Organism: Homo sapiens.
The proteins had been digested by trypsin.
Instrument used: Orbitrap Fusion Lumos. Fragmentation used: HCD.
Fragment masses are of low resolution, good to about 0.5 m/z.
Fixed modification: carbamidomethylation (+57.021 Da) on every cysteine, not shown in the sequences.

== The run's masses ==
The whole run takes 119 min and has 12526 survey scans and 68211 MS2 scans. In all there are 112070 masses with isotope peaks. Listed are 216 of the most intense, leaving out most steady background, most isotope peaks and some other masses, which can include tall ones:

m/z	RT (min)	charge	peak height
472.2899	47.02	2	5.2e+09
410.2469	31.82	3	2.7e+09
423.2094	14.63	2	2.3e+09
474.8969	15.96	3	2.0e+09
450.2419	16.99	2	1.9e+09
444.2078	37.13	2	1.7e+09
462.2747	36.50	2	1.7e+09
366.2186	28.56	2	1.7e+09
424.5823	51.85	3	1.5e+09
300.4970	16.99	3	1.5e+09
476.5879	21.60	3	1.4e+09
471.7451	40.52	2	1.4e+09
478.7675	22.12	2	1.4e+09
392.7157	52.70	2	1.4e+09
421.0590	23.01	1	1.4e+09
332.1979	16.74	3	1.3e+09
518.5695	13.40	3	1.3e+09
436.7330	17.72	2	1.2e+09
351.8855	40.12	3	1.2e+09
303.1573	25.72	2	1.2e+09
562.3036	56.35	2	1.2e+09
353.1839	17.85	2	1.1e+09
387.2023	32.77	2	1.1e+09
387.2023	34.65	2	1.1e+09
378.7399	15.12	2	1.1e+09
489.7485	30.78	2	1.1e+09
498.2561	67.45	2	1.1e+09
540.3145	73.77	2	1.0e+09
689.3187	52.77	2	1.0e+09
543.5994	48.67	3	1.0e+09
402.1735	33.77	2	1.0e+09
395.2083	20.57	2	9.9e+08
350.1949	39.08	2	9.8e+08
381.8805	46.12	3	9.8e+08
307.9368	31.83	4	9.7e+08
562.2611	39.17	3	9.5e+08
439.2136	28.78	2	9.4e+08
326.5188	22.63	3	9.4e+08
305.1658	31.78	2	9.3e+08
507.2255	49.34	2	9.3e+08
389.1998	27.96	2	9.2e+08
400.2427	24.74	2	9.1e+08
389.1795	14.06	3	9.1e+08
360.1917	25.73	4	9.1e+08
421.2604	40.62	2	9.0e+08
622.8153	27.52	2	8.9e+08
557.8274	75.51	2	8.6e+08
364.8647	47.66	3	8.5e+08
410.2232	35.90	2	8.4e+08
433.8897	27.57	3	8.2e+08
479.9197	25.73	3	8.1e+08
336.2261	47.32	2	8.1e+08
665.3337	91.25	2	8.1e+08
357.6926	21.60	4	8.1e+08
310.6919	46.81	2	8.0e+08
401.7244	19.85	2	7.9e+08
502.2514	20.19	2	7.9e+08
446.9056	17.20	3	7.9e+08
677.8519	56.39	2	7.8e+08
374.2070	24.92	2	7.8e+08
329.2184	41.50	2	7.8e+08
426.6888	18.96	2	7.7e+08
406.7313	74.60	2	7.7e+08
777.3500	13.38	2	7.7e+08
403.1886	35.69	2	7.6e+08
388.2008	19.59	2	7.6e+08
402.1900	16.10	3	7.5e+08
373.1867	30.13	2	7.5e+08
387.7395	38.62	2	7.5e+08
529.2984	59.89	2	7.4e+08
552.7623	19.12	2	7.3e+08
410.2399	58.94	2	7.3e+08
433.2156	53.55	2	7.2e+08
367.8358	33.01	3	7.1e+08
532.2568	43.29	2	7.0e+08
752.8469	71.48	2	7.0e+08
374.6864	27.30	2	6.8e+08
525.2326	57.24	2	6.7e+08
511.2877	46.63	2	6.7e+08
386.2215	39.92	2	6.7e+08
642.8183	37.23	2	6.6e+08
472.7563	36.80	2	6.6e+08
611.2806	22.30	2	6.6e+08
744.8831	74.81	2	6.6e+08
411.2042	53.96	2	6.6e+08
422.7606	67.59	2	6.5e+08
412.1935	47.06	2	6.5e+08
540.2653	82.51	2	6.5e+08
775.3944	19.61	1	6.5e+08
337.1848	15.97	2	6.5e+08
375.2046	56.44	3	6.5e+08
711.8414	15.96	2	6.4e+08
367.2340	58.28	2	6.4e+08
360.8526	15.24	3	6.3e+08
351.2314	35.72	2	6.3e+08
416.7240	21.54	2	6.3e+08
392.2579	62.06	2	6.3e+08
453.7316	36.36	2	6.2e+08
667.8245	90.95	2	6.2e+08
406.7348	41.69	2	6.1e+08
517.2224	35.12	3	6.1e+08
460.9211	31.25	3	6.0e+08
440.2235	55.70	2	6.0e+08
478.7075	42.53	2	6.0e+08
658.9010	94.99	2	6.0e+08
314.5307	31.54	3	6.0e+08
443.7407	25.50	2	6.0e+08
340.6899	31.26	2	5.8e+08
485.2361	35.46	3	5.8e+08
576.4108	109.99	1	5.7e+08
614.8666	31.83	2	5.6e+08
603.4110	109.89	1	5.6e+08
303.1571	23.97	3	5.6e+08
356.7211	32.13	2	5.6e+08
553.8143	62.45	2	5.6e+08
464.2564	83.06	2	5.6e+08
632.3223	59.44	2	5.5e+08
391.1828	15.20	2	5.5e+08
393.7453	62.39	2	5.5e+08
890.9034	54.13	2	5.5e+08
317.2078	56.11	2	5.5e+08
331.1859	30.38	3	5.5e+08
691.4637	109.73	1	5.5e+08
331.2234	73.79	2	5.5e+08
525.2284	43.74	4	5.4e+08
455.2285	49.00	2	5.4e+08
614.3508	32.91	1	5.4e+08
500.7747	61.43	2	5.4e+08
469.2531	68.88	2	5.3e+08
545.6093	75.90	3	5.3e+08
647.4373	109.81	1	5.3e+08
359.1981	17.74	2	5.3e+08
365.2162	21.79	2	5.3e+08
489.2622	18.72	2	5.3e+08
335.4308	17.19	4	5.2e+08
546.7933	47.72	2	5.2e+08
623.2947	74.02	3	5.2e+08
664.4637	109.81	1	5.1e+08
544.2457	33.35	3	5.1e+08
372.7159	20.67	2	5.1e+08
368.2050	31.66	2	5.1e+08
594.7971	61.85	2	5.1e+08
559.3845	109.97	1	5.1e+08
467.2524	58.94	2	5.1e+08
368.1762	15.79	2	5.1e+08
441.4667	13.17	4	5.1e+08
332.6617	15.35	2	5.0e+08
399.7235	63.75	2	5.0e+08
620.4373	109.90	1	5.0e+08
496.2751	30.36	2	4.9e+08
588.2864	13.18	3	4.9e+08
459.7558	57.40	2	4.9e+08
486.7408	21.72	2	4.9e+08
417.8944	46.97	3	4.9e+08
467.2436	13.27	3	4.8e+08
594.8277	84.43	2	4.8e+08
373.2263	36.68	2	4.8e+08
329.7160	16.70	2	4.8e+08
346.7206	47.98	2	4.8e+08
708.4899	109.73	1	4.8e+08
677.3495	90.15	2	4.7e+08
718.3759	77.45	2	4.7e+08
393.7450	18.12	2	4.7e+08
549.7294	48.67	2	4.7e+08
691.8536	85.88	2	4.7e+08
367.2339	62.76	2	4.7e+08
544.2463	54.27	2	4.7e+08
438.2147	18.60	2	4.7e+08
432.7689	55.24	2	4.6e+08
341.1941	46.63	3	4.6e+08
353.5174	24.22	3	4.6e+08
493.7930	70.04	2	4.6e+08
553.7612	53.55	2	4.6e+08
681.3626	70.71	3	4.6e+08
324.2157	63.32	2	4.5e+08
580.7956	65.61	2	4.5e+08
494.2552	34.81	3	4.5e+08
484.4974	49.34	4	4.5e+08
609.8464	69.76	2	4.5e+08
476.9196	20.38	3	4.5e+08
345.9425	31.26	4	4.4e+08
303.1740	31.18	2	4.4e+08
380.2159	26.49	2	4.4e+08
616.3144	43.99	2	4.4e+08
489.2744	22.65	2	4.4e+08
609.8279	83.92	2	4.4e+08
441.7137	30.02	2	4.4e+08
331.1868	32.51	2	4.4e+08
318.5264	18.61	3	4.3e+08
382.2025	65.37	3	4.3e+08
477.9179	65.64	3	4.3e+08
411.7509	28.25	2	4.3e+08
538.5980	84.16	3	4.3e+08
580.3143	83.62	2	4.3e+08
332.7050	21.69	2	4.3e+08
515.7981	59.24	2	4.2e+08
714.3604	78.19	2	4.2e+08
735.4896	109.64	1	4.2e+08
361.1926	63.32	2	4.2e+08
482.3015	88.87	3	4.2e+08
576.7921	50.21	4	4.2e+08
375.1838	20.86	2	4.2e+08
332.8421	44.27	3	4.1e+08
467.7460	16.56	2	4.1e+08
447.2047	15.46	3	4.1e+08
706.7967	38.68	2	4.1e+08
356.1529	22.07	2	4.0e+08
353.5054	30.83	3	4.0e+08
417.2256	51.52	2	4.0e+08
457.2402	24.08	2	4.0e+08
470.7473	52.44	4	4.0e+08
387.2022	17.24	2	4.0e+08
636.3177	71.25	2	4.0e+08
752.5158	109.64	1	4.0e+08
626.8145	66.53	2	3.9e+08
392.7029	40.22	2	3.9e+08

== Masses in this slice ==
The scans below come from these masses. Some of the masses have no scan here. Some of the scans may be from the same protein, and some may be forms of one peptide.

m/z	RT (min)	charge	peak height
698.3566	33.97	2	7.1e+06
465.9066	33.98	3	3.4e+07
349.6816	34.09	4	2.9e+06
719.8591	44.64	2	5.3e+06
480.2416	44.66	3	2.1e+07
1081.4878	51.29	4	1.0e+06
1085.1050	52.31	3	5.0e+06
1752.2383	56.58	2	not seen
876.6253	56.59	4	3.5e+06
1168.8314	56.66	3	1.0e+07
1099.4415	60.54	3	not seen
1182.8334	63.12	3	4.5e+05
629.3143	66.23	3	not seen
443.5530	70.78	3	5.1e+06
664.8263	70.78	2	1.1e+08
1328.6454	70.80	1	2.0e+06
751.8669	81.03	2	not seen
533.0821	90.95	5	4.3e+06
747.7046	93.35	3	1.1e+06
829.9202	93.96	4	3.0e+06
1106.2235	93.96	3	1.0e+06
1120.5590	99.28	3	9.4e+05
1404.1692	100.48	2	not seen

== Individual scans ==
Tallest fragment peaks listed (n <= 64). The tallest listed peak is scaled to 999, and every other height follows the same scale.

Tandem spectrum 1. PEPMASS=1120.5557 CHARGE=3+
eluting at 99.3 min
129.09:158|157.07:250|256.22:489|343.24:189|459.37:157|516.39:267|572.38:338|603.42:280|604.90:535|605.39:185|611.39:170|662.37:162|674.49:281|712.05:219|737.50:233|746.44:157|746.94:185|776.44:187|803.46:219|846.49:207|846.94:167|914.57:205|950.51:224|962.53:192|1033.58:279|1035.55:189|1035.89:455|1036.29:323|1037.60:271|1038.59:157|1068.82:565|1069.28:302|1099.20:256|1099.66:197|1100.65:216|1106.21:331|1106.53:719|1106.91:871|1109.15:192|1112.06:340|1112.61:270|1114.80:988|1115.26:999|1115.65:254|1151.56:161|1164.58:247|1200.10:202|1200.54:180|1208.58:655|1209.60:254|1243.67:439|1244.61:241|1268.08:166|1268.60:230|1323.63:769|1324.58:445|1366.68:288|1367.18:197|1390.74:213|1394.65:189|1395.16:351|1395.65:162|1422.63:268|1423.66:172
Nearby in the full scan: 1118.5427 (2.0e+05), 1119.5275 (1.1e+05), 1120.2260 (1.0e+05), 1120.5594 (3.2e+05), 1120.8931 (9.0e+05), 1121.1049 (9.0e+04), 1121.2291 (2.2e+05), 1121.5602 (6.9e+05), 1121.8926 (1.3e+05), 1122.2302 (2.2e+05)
Call: (carb)-LVSQTGPVHAPIFTMSVEVDGNSFEASGPSKK, 85%
From: Interleukin enhancer-binding factor 3 (ILF3, Q12906)
Ions assigned:
  157.07 b1
  256.22 b2
  343.24 b3
  459.37 y4
  516.39 y5
  572.38 b5
  603.42 y6
  604.90 y12²⁺
  611.39 b6-H2O
  662.37 y13²⁺
  674.49 y7
  712.05 y14²⁺
  746.44 b14²⁺
  776.44 y15²⁺ or y22³⁺
  803.46 y8
  846.49 b16-H2O²⁺
  950.51 y9
  962.53 b9
  1033.58 b10
  1035.89 y30³⁺
  1037.60 y10
  1038.59 y10 isotope
  1068.82 y31³⁺
  1112.61 b11-H2O
  1114.80 parent-H2O³⁺
  1151.56 y11
  1208.58 y12
  1209.60 y12 isotope
  1243.67 b12
  1244.61 b12 isotope
  1268.60 y24²⁺
  1323.63 y13
  1324.58 y13 isotope
  1390.74 b13
  1395.16 y27²⁺
  1422.63 y14 or b27²⁺

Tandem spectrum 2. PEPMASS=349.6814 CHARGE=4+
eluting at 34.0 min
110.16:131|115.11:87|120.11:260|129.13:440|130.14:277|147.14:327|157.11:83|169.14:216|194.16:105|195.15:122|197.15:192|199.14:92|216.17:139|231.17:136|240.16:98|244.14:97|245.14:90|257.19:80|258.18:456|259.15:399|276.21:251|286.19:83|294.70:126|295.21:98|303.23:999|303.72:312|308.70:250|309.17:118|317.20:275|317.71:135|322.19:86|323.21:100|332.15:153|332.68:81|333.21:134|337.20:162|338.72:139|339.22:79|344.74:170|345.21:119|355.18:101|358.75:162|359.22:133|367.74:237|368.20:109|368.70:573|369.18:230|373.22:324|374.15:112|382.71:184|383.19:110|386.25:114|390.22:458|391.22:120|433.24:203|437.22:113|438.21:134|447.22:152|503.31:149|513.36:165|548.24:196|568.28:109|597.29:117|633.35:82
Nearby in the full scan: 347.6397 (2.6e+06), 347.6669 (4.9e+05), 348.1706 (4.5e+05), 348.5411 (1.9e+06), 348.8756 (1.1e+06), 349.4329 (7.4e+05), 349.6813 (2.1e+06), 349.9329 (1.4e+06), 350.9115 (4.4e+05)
Call: HGKNPVMELNEK, 99%
From: Interleukin enhancer-binding factor 3 (ILF3, Q12906)
Ions assigned:
  129.13 y1-H2O
  147.14 y1
  195.15 b2
  276.21 y2
  295.21 a3
  323.21 b3
  390.22 y3
  391.22 y3 isotope
  437.22 b4
  447.22 b8²⁺
  503.31 y4
  633.35 b6

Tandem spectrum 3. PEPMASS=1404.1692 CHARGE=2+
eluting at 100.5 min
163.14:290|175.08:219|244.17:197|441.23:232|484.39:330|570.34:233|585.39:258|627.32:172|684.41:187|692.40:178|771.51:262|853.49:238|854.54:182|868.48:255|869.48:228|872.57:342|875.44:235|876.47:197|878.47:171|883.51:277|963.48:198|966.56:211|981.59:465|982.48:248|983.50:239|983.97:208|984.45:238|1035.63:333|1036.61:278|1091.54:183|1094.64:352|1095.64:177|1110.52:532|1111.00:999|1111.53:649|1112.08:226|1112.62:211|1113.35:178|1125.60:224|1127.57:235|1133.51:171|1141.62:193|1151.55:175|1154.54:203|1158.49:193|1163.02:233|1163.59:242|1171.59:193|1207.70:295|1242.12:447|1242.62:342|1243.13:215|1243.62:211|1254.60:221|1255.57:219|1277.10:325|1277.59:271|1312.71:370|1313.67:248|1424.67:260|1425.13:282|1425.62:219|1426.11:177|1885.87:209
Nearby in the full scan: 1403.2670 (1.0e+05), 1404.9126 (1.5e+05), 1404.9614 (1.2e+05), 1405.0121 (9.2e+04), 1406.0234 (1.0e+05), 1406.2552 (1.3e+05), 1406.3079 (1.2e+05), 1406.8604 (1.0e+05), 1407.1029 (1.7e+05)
Call: unassigned

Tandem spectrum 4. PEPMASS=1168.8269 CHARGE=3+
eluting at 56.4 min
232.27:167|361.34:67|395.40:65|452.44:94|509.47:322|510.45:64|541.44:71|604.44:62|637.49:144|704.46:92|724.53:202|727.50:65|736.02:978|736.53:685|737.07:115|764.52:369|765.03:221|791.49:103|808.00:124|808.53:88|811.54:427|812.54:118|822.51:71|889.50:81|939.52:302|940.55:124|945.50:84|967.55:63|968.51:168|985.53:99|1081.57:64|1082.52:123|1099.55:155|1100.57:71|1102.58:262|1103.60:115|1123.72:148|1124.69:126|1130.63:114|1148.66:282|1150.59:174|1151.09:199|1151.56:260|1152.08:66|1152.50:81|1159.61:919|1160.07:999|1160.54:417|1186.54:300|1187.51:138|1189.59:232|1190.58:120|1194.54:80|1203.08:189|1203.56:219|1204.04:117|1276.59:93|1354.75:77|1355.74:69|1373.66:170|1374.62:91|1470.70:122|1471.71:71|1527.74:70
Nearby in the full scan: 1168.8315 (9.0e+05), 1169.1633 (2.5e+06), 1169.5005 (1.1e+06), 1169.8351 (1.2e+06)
Call: QGGYSQSNYNSPGSGQN(deam)YSGPPSSYQSSQGGYGR, 35%; or QGGYSQSNYNSPGSGQNYSGPPSSYQSSQGGYGR via the M+1 peak, 25%; or QGGYSQSNYN(deam)SPGSGQNYSGPPSSYQSSQGGYGR, 20%; or QGGYSQSNYNSPGSGQ(deam)NYSGPPSSYQSSQGGYGR, 10%
From: Interleukin enhancer-binding factor 3 (ILF3, Q12906)
Ions assigned, assuming the first:
  232.27 y2
  395.40 y3
  452.44 y4
  509.47 y5
  510.45 y5 isotope
  604.44 b6-NH3
  637.49 y6
  724.53 y7
  736.02 y14²⁺
  764.52 y15²⁺
  808.00 y16²⁺
  811.54 y8
  812.54 y8 isotope
  822.51 b8
  889.50 y17²⁺
  939.52 y9
  940.55 y9 isotope
  967.55 b9-H2O
  968.51 b9-NH3
  985.53 b9
  1081.57 b10-H2O
  1082.52 b10-NH3
  1099.55 b10
  1100.57 b10 isotope
  1102.58 y10
  1103.60 y10 isotope
  1151.09 y23-H2O²⁺
  1160.07 y23²⁺
  1186.54 b11
  1187.51 b11 isotope
  1189.59 y11
  1190.58 y11 isotope
  1194.54 y24-H2O²⁺
  1203.56 y24²⁺
  1276.59 y12
  1373.66 y13
  1374.62 y13 isotope
  1470.70 y14
  1471.71 y14 isotope
  1527.74 y15

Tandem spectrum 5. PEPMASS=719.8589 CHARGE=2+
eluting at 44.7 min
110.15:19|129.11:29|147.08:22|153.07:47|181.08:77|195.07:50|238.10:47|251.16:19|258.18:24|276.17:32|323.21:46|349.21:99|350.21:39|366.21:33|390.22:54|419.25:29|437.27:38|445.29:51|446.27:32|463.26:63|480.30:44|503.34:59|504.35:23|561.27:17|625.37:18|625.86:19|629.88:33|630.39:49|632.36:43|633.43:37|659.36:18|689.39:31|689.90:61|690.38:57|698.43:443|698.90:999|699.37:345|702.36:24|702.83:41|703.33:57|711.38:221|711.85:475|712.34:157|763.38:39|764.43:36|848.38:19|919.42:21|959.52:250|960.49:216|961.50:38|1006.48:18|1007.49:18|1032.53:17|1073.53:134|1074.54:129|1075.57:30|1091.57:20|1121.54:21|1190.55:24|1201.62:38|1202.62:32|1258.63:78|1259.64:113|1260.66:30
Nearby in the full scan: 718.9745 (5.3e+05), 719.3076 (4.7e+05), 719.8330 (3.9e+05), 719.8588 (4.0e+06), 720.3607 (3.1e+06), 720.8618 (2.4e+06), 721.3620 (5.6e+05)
Compared with scan 2, this peptide measures about 43.01 Da heavier. The peaks in common include that scan's y1, y2, y3 and y4. Shifted by that mass: scan 2's b2 to 238.10, b3 to 366.21.
Call: (carb)-HGKNPVMELNEK, 85%
From: Interleukin enhancer-binding factor 3 (ILF3, Q12906)
Ions assigned:
  110.15 Imm-H
  129.11 y1-H2O
  147.08 y1
  153.07 a1
  181.08 b1
  238.10 b2
  258.18 y2-H2O
  276.17 y2
  349.21 b3-NH3
  366.21 b3
  390.22 y3
  463.26 b4-NH3
  503.34 y4
  504.35 y4 isotope
  629.88 y11²⁺
  632.36 y5
  659.36 b6-NH3
  763.38 y6
  919.42 b8-NH3
  959.52 y8
  1032.53 b9-NH3
  1073.53 y9
  1201.62 y10
  1202.62 y10 isotope
  1258.63 y11

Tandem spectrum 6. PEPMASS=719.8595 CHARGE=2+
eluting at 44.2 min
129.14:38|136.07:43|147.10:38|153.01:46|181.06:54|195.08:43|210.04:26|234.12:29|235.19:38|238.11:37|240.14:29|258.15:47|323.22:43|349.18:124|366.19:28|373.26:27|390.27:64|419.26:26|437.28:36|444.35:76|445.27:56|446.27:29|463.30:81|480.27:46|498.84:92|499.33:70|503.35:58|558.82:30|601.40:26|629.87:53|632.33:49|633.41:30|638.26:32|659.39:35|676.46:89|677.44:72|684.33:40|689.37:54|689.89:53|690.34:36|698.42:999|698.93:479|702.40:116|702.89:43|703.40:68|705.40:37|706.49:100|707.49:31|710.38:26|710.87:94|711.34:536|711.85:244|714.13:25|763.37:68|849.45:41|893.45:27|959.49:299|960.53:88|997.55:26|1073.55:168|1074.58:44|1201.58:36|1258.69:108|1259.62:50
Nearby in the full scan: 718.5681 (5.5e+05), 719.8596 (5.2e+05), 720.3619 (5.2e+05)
The same precursor as scan 5. The peaks in common include that scan's y4, y5, y6, y8, y9, y10, y11 and y11²⁺.
Call: (carb)-HGKNPVMELNEK, 90%
From: Interleukin enhancer-binding factor 3 (ILF3, Q12906)
Ions assigned:
  129.14 y1-H2O
  147.10 y1
  153.01 a1
  181.06 b1
  210.04 a2
  238.11 b2
  258.15 y2-H2O
  349.18 b3-NH3
  366.19 b3
  390.27 y3
  463.30 b4-NH3
  480.27 b4
  503.35 y4
  601.40 y10²⁺
  629.87 y11²⁺
  632.33 y5
  659.39 b6-NH3
  676.46 b6
  711.34 parent-H2O²⁺
  763.37 y6
  959.49 y8
  960.53 y8 isotope
  1073.55 y9
  1074.58 y9 isotope
  1201.58 y10
  1258.69 y11
  1259.62 y11 isotope

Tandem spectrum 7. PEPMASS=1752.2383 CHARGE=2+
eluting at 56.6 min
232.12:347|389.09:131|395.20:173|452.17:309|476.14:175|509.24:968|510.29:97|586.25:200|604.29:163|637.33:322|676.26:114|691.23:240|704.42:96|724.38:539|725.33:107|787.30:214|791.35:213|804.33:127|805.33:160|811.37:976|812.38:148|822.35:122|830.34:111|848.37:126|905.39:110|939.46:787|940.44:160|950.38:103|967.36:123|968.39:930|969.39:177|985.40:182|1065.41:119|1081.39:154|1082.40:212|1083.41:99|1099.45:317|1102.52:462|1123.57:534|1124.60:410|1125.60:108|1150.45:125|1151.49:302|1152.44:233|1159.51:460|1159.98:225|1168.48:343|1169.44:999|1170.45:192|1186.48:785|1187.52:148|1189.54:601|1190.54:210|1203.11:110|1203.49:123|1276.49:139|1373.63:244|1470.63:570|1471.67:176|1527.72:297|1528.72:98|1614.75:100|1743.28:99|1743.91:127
Call: QGGYSQSNYNSPGSGQNYSGPPSSYQSSQGGYGR, 99%
From: Interleukin enhancer-binding factor 3 (ILF3, Q12906)
Ions assigned:
  232.12 y2
  389.09 b4-NH3
  395.20 y3
  452.17 y4
  476.14 b5-NH3
  509.24 y5
  510.29 y5 isotope
  604.29 b6-NH3
  637.33 y6
  691.23 b7-NH3
  724.38 y7
  725.33 y7 isotope
  804.33 b8-H2O
  805.33 b8-NH3
  811.37 y8
  812.38 y8 isotope
  822.35 b8
  939.46 y9
  940.44 y9 isotope
  967.36 b9-H2O
  968.39 b9-NH3
  969.39 b9-NH3 isotope
  985.40 b9
  1081.39 b10-H2O
  1082.40 b10-NH3
  1083.41 b10-NH3 isotope
  1099.45 b10
  1102.52 y10
  1159.51 y23²⁺
  1168.48 b11-H2O
  1169.44 b11-NH3
  1170.45 b11-NH3 isotope
  1186.48 b11
  1187.52 b11 isotope
  1189.54 y11
  1190.54 y11 isotope
  1203.49 y24²⁺
  1276.49 y12
  1373.63 y13
  1470.63 y14
  1471.67 y14 isotope
  1527.72 y15
  1528.72 y15 isotope
  1614.75 y16
  1743.28 parent-H2O²⁺

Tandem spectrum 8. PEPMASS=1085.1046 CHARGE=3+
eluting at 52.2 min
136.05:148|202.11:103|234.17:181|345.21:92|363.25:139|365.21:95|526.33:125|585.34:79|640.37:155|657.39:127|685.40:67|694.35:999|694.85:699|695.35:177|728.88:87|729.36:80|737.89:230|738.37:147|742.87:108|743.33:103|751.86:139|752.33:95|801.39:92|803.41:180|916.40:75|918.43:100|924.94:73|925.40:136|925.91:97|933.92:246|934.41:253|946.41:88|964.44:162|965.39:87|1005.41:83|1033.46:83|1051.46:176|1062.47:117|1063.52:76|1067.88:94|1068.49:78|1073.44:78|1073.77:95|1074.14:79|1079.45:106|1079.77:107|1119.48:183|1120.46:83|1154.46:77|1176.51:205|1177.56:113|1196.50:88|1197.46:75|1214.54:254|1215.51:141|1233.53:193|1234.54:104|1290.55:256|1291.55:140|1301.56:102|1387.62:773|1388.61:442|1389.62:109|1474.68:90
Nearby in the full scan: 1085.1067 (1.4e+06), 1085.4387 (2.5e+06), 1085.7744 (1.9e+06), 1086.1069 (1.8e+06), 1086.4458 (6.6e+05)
Call: GYNHGQGSYSYSNSYNSPGGGGGSDYNYESK, 99%
From: Interleukin enhancer-binding factor 3 (ILF3, Q12906)
Ions assigned:
  136.05 Imm-Y
  234.17 y2
  345.21 y3-H2O
  363.25 y3
  526.33 y4
  640.37 y5
  657.39 b6
  685.40 y14-H2O²⁺
  694.35 y14²⁺
  728.88 y15-H2O²⁺
  737.89 y15²⁺
  751.86 b14²⁺
  801.39 b8
  803.41 y6
  918.43 y7
  924.94 b17-H2O²⁺
  933.92 b17²⁺
  946.41 b9-H2O
  964.44 b9
  965.39 b9 isotope
  1005.41 y8
  1033.46 b10-H2O
  1051.46 b10
  1062.47 y9
  1063.52 y9 isotope
  1067.88 b21²⁺
  1079.45 parent-H2O³⁺
  1119.48 y10
  1120.46 y10 isotope
  1176.51 y11
  1177.56 y11 isotope
  1196.50 b11-H2O
  1214.54 b11
  1233.53 y12
  1234.54 y12 isotope
  1290.55 y13
  1291.55 y13 isotope
  1301.56 b12
  1387.62 y14
  1388.61 y14 isotope
  1474.68 y15

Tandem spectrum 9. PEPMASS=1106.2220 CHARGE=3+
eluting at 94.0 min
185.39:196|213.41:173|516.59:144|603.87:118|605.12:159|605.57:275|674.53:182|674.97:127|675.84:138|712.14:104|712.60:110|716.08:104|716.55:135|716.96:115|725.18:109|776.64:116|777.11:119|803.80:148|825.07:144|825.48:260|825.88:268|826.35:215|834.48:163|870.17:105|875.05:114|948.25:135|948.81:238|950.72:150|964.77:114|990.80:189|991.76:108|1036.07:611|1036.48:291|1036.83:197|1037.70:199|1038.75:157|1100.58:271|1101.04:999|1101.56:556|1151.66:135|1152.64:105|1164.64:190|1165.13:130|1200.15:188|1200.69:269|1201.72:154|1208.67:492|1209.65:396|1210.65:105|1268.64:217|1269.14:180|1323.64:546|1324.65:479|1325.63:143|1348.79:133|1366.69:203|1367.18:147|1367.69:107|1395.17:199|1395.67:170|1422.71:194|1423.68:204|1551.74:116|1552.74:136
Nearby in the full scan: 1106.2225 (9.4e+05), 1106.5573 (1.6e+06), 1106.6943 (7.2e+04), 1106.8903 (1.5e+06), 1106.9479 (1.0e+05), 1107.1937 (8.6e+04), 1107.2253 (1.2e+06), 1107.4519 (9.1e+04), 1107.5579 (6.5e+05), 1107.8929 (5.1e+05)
Relative to scan 1, this peptide measures about 43.00 Da lighter. The peaks in common include that scan's y11, y12, y12²⁺, y13, y14²⁺ and y27²⁺. Shifted by that mass, divided by the ion's charge: that scan's b12 to 1200.69, b14²⁺ to 725.18.
Call: LVSQTGPVHAPIFTMSVEVDGNSFEASGPSKK, 99%
From: Interleukin enhancer-binding factor 3 (ILF3, Q12906)
Ions assigned:
  605.12 y12²⁺
  674.53 b13²⁺ or y7
  712.14 y14²⁺
  725.18 b14²⁺
  776.64 y15²⁺ or y22³⁺
  825.07 b16-H2O²⁺
  825.88 y16²⁺
  948.25 b18²⁺
  1100.58 parent-H2O³⁺
  1151.66 y11
  1152.64 y11 isotope
  1200.69 b12
  1201.72 b12 isotope
  1208.67 y12
  1209.65 y12 isotope
  1323.64 y13
  1324.65 y13 isotope
  1348.79 b26-H2O²⁺
  1395.17 y27²⁺
  1422.71 y14
  1423.68 y14 isotope
  1551.74 y15
  1552.74 y30²⁺

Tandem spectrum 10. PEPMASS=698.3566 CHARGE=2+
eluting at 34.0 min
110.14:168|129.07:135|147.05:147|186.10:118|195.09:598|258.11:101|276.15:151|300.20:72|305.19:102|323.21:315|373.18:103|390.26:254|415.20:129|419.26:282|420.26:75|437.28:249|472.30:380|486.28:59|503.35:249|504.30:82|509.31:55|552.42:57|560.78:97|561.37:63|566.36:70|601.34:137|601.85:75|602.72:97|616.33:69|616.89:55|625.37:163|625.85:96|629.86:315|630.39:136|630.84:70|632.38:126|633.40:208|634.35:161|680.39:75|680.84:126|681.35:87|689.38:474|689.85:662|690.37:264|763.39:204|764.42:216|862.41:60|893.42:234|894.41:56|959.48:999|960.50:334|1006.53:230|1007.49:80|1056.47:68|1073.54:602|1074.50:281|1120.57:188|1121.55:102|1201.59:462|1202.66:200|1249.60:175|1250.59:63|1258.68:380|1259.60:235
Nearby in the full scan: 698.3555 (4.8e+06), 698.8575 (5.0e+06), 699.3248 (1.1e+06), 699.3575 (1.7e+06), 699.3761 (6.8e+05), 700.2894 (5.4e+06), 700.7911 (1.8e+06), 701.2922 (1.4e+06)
The same neutral mass as scan 2, in a different charge state and at about the same time. The peaks in common include that scan's b2, b3, b4, b6, y1, y2, y3 and y4.
Call: HGKNPVMELNEK, 99%
From: Interleukin enhancer-binding factor 3 (ILF3, Q12906)
Ions assigned:
  129.07 y1-H2O
  147.05 y1
  195.09 b2
  258.11 y2-H2O
  276.15 y2
  305.19 b3-H2O
  323.21 b3
  373.18 y3-NH3 or y6-H2O²⁺
  390.26 y3
  419.26 b4-H2O
  437.28 b4
  486.28 y4-NH3
  503.35 y4
  504.30 y4 isotope
  560.78 b10²⁺
  601.34 y10²⁺
  616.33 b6-NH3
  625.37 b11²⁺
  629.86 y11²⁺
  632.38 y5
  633.40 b6
  689.85 parent-H2O²⁺
  763.39 y6
  764.42 b7
  862.41 y7
  893.42 b8
  894.41 b8 isotope
  959.48 y8
  960.50 y8 isotope
  1006.53 b9
  1007.49 b9 isotope
  1056.47 y9-NH3
  1073.54 y9
  1074.50 y9 isotope
  1120.57 b10
  1121.55 b10 isotope
  1201.59 y10
  1202.66 y10 isotope
  1249.60 b11
  1250.59 b11 isotope
  1258.68 y11
  1259.60 y11 isotope

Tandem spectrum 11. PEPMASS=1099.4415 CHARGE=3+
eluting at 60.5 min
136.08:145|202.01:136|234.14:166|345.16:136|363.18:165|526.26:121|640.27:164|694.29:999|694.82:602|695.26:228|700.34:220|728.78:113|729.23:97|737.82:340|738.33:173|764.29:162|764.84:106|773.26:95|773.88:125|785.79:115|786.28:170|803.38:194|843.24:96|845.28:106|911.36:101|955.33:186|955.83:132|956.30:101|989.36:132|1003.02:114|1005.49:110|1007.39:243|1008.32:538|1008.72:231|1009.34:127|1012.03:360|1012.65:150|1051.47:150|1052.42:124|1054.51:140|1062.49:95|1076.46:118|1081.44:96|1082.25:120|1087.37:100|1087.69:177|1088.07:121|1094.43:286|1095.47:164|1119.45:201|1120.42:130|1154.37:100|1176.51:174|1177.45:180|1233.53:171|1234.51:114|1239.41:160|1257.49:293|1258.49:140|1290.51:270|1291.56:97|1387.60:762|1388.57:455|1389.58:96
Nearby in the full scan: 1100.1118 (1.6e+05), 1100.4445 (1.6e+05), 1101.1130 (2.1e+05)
Call: (carb)-GYNHGQGSYSYSNSYNSPGGGGGSDYNYESK, 35%
From: Interleukin enhancer-binding factor 3 (ILF3, Q12906), if the peptide is right
Ions assigned:
  136.08 Imm-Y
  234.14 y2
  345.16 y3-H2O
  363.18 y3
  526.26 y4
  640.27 y5
  694.29 y14²⁺
  700.34 b6
  737.82 y15²⁺
  773.26 b14²⁺
  803.38 y6
  955.33 b17²⁺
  989.36 b9-H2O
  1005.49 y8
  1007.39 b9
  1012.03 y29³⁺
  1062.49 y9
  1076.46 b10-H2O
  1094.43 b10
  1095.47 b10 isotope
  1119.45 y10
  1120.42 y10 isotope
  1176.51 y11
  1233.53 y12
  1234.51 y12 isotope
  1257.49 b11
  1258.49 b11 isotope
  1290.51 y13
  1291.56 y13 isotope
  1387.60 y14
  1388.57 y14 isotope

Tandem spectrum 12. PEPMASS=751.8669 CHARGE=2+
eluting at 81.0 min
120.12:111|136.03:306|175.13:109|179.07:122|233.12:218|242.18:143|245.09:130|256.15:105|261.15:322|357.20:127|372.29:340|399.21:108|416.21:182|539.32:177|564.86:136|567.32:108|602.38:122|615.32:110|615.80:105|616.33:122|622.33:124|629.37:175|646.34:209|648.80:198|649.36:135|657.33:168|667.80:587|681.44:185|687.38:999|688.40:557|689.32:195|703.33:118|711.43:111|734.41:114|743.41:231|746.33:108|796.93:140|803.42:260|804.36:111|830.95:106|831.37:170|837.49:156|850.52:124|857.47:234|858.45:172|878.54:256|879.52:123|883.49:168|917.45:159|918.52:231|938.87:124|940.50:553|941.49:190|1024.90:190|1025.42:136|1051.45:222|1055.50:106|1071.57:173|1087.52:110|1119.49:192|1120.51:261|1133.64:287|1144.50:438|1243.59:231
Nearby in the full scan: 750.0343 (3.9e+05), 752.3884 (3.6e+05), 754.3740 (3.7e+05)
Call: (carb)-VLQDM(ox)GLPTGAEGR, 85%
From: Interleukin enhancer-binding factor 3 (ILF3, Q12906)
Ions assigned:
  175.13 y1
  256.15 b2
  629.37 b5-NH3
  646.34 b5
  687.38 y7
  688.40 y7 isotope
  703.33 b6
  857.47 y9
  1071.57 b10
  1119.49 y11

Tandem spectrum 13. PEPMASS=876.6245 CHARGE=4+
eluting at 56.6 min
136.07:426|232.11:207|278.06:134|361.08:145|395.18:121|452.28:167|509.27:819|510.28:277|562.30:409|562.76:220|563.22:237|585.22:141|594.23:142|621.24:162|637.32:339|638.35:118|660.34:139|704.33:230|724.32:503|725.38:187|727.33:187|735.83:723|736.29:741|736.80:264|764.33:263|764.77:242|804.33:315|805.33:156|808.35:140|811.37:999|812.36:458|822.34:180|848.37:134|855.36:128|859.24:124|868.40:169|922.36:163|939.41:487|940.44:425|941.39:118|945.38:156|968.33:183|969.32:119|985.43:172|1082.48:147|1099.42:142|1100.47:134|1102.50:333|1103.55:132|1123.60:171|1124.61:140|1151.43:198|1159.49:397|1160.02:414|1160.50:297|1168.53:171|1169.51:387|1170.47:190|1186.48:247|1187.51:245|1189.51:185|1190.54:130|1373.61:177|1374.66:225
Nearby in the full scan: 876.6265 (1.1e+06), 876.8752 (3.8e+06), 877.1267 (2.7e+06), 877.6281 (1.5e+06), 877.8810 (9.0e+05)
The same neutral mass as scan 7, in a different charge state and at about the same time. The peaks in common include that scan's y6, y7, y8, y9, y10, y11, y13 and y23²⁺.
Call: QGGYSQSNYNSPGSGQNYSGPPSSYQSSQGGYGR, 99%
From: Interleukin enhancer-binding factor 3 (ILF3, Q12906)
Ions assigned:
  136.07 Imm-Y
  232.11 y2
  395.18 y3
  452.28 y4
  509.27 y5
  510.28 y5 isotope
  621.24 b6
  637.32 y6
  638.35 y6 isotope
  724.32 y7
  725.38 y7 isotope
  735.83 y14²⁺
  764.33 y15²⁺
  804.33 b8-H2O
  811.37 y8
  812.36 y8 isotope
  822.34 b8
  922.36 y9-NH3
  939.41 y9
  945.38 b18²⁺
  968.33 b9-NH3
  969.32 b9-NH3 isotope
  985.43 b9
  1082.48 y21²⁺ or b10-NH3
  1099.42 b10
  1102.50 y10
  1103.55 y10 isotope
  1159.49 y23²⁺
  1168.53 b11-H2O
  1186.48 b11
  1189.51 y11
  1190.54 y11 isotope
  1373.61 y13

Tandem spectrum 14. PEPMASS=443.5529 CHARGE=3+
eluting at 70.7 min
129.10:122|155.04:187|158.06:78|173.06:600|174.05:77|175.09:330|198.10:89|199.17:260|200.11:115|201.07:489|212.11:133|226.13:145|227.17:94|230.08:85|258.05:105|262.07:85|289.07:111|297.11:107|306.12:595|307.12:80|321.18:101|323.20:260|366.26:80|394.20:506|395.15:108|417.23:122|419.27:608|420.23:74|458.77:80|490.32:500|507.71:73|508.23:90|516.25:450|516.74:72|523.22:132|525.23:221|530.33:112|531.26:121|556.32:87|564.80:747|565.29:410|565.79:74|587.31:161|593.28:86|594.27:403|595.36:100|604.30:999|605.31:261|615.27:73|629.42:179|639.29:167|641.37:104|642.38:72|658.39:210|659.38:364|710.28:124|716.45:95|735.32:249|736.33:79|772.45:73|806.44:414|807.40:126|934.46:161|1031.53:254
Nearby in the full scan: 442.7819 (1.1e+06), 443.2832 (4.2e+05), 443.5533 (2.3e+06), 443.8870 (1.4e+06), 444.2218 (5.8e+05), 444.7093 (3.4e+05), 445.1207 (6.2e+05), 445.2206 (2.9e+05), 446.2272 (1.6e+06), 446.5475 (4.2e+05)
Call: AEPPQAMNALMR, 99%
From: Interleukin enhancer-binding factor 3 (ILF3, Q12906)
Ions assigned:
  158.06 y1-NH3
  173.06 a2
  175.09 y1
  201.07 b2
  306.12 y2
  419.27 y3
  490.32 y4
  516.25 y9²⁺
  523.22 b5
  564.80 y10²⁺
  587.31 y5-NH3
  594.27 b6
  595.36 b6 isotope
  604.30 y5
  605.31 y5 isotope
  629.42 y11²⁺
  735.32 y6
  736.33 y6 isotope
  806.44 y7
  807.40 y7 isotope
  934.46 y8
  1031.53 y9

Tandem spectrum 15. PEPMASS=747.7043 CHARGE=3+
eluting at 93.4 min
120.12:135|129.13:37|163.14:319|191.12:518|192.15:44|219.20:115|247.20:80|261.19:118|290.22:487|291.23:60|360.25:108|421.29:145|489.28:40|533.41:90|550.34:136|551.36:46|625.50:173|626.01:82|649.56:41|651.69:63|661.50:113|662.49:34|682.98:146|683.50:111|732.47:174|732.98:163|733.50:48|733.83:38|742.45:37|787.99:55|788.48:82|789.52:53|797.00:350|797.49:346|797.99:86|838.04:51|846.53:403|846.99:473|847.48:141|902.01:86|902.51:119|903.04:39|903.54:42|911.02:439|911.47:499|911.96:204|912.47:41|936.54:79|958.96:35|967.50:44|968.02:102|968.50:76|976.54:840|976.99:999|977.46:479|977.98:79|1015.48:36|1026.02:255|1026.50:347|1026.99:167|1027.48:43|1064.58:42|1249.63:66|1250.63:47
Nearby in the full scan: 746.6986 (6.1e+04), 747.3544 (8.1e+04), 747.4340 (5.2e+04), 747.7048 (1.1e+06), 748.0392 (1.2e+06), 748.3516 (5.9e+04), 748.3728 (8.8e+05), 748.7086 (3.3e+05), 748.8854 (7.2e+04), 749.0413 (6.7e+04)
Call: (carb)-FVMEVEVDGQKFQGAGSNKK, 90%
From: Interleukin enhancer-binding factor 3 (ILF3, Q12906)
Ions assigned:
  120.12 Imm-F
  129.13 y1-H2O
  163.14 a1
  191.12 b1
  290.22 b2
  421.29 b3
  533.41 y5
  550.34 b4
  551.36 b4 isotope
  625.50 y12²⁺
  649.56 b5
  651.69 y18³⁺
  661.50 y7
  662.49 y7 isotope
  682.98 y13²⁺
  732.47 y14²⁺
  787.99 y15-H2O²⁺
  797.00 y15²⁺
  846.53 y16²⁺
  902.01 y17-H2O²⁺
  911.02 y17²⁺
  936.54 y9
  967.50 y18-H2O²⁺
  976.54 y18²⁺
  1026.50 y19²⁺
  1064.58 y10
  1249.63 y12
  1250.63 y12 isotope

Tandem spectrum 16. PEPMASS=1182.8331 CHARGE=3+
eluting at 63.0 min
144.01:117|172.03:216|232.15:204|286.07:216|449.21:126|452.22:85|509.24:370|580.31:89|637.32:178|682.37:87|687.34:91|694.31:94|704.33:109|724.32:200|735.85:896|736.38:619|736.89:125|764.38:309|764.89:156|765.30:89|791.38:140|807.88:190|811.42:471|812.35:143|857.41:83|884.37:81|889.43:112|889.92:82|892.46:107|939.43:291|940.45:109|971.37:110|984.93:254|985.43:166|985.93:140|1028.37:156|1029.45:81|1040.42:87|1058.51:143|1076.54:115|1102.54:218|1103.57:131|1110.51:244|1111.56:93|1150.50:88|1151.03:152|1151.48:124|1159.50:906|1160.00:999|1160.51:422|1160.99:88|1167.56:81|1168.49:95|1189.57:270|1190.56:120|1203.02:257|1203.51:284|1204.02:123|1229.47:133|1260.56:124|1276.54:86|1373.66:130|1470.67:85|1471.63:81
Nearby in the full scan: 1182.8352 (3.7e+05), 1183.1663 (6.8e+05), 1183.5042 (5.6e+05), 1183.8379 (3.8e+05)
Relative to scan 13, the neutral mass is about 43.01 Da heavier. Recurring here: that scan's y5, y6, y7, y8, y9, y10, y11 and y13. Shifted by that mass: scan 13's b9 to 1028.37, b11 to 1229.47.
Call: (carb)-QGGYSQSNYNSPGSGQNYSGPPSSYQSSQGGYGR, 90%
From: Interleukin enhancer-binding factor 3 (ILF3, Q12906)
Ions assigned:
  144.01 a1 or b3²⁺
  172.03 b1
  232.15 y2
  286.07 b3
  449.21 b4
  452.22 y4
  509.24 y5
  637.32 y6
  687.34 y13²⁺
  724.32 y7
  735.85 y14²⁺ or b14²⁺
  764.38 y15²⁺ or b15²⁺
  807.88 y16²⁺
  811.42 y8
  812.35 y8 isotope
  889.43 y17²⁺
  939.43 y9
  940.45 y9 isotope
  1028.37 b9
  1029.45 b9 isotope
  1102.54 y10
  1103.57 y10 isotope
  1150.50 y23-H2O²⁺
  1160.00 y23²⁺
  1189.57 y11
  1190.56 y11 isotope
  1203.51 y24²⁺
  1229.47 b11
  1276.54 y12
  1373.66 y13
  1470.67 y14
  1471.63 y14 isotope

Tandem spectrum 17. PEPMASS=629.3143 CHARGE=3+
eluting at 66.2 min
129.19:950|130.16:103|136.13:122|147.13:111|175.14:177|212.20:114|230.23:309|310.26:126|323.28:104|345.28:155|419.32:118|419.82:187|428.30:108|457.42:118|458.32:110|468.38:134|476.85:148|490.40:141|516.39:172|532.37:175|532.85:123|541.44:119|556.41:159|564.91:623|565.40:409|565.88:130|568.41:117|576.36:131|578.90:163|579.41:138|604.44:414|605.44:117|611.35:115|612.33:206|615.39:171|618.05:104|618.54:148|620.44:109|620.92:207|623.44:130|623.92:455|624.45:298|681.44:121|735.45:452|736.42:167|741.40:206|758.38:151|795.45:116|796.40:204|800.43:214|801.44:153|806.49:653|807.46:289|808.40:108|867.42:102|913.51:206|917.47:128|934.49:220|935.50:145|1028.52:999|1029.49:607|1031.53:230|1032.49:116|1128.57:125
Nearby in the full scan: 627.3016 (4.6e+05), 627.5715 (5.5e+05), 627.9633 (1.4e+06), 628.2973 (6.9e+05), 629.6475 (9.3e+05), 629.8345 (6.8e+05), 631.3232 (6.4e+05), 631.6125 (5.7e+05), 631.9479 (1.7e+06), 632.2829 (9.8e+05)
Call: KEEK(carb)AEPPQAMNALMR, 30%; or (carb)-KEEKAEPPQAMNALMR, 20%
From: Interleukin enhancer-binding factor 3 (ILF3, Q12906), if the peptide is right
Ions assigned, assuming the first:
  175.14 y1
  230.23 a2
  419.32 y3
  428.30 b7²⁺ or b11³⁺
  476.85 b8²⁺
  490.40 y4
  516.39 y9²⁺
  564.91 y10²⁺
  576.36 b10²⁺
  604.44 y5
  605.44 y5 isotope
  611.35 b5-H2O
  612.33 b5-NH3
  623.44 parent-H2O³⁺
  735.45 y6
  736.42 y6 isotope
  741.40 b6-NH3 or y13-H2O²⁺
  758.38 b6
  806.49 y7
  807.46 y7 isotope
  917.47 y8-NH3
  934.49 y8
  935.50 y8 isotope
  1031.53 y9
  1032.49 y9 isotope
  1128.57 y10

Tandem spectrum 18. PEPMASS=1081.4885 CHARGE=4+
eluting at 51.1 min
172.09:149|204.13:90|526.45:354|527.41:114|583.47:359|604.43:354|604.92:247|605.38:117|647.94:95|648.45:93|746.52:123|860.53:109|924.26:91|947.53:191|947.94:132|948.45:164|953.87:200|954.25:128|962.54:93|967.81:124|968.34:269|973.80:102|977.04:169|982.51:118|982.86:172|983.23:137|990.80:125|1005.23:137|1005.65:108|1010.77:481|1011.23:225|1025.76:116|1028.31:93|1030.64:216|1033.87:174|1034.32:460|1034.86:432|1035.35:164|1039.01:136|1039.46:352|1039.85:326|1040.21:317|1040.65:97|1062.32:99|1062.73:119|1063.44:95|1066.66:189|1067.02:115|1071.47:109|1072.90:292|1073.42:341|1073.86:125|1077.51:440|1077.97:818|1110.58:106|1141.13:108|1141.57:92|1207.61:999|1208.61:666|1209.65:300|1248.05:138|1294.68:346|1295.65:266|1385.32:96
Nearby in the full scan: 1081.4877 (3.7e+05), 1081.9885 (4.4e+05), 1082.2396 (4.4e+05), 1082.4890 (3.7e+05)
Call: not identified

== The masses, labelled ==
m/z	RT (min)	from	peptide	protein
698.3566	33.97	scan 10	HGKNPVMELNEK	ILF3
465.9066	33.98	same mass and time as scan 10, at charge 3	HGKNPVMELNEK	ILF3
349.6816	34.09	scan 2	HGKNPVMELNEK	ILF3
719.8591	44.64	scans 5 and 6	(carb)-HGKNPVMELNEK	ILF3
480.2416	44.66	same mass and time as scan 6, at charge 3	(carb)-HGKNPVMELNEK	ILF3
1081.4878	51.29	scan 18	not assigned	-
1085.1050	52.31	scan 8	GYNHGQGSYSYSNSYNSPGGGGGSDYNYESK	ILF3
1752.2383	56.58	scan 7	QGGYSQSNYNSPGSGQNYSGPPSSYQSSQGGYGR	ILF3
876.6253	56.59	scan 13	QGGYSQSNYNSPGSGQNYSGPPSSYQSSQGGYGR	ILF3
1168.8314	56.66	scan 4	QGGYSQSNYNSPGSGQN(deam)YSGPPSSYQSSQGGYGR (modification uncertain)	ILF3
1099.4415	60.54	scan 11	(carb)-GYNHGQGSYSYSNSYNSPGGGGGSDYNYESK (only a guess)	ILF3, if the peptide is right
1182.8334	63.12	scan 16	(carb)-QGGYSQSNYNSPGSGQNYSGPPSSYQSSQGGYGR	ILF3
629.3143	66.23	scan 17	KEEK(carb)AEPPQAMNALMR (only a guess)	ILF3, if the peptide is right
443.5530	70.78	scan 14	AEPPQAMNALMR	ILF3
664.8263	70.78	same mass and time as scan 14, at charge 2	AEPPQAMNALMR	ILF3
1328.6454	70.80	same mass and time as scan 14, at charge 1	AEPPQAMNALMR	ILF3
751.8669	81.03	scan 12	(carb)-VLQDM(ox)GLPTGAEGR	ILF3
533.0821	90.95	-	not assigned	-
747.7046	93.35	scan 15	(carb)-FVMEVEVDGQKFQGAGSNKK	ILF3
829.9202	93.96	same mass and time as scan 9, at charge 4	LVSQTGPVHAPIFTMSVEVDGNSFEASGPSKK	ILF3
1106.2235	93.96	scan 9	LVSQTGPVHAPIFTMSVEVDGNSFEASGPSKK	ILF3
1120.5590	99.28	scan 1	(carb)-LVSQTGPVHAPIFTMSVEVDGNSFEASGPSKK	ILF3
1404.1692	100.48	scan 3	not assigned	-

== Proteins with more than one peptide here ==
- Scans 1, 2, 4, 5, 6, 7, 8, 9, 10, 12, 13, 14, 15 and 16: 7 peptides of Interleukin enhancer-binding factor 3 (ILF3, Q12906). These scans cover residues 397-408, 420-451, 461-474, 524-535, 555-574, 776-806 and 850-883 of its 894 residues. Scans 11 and 17 may belong here too.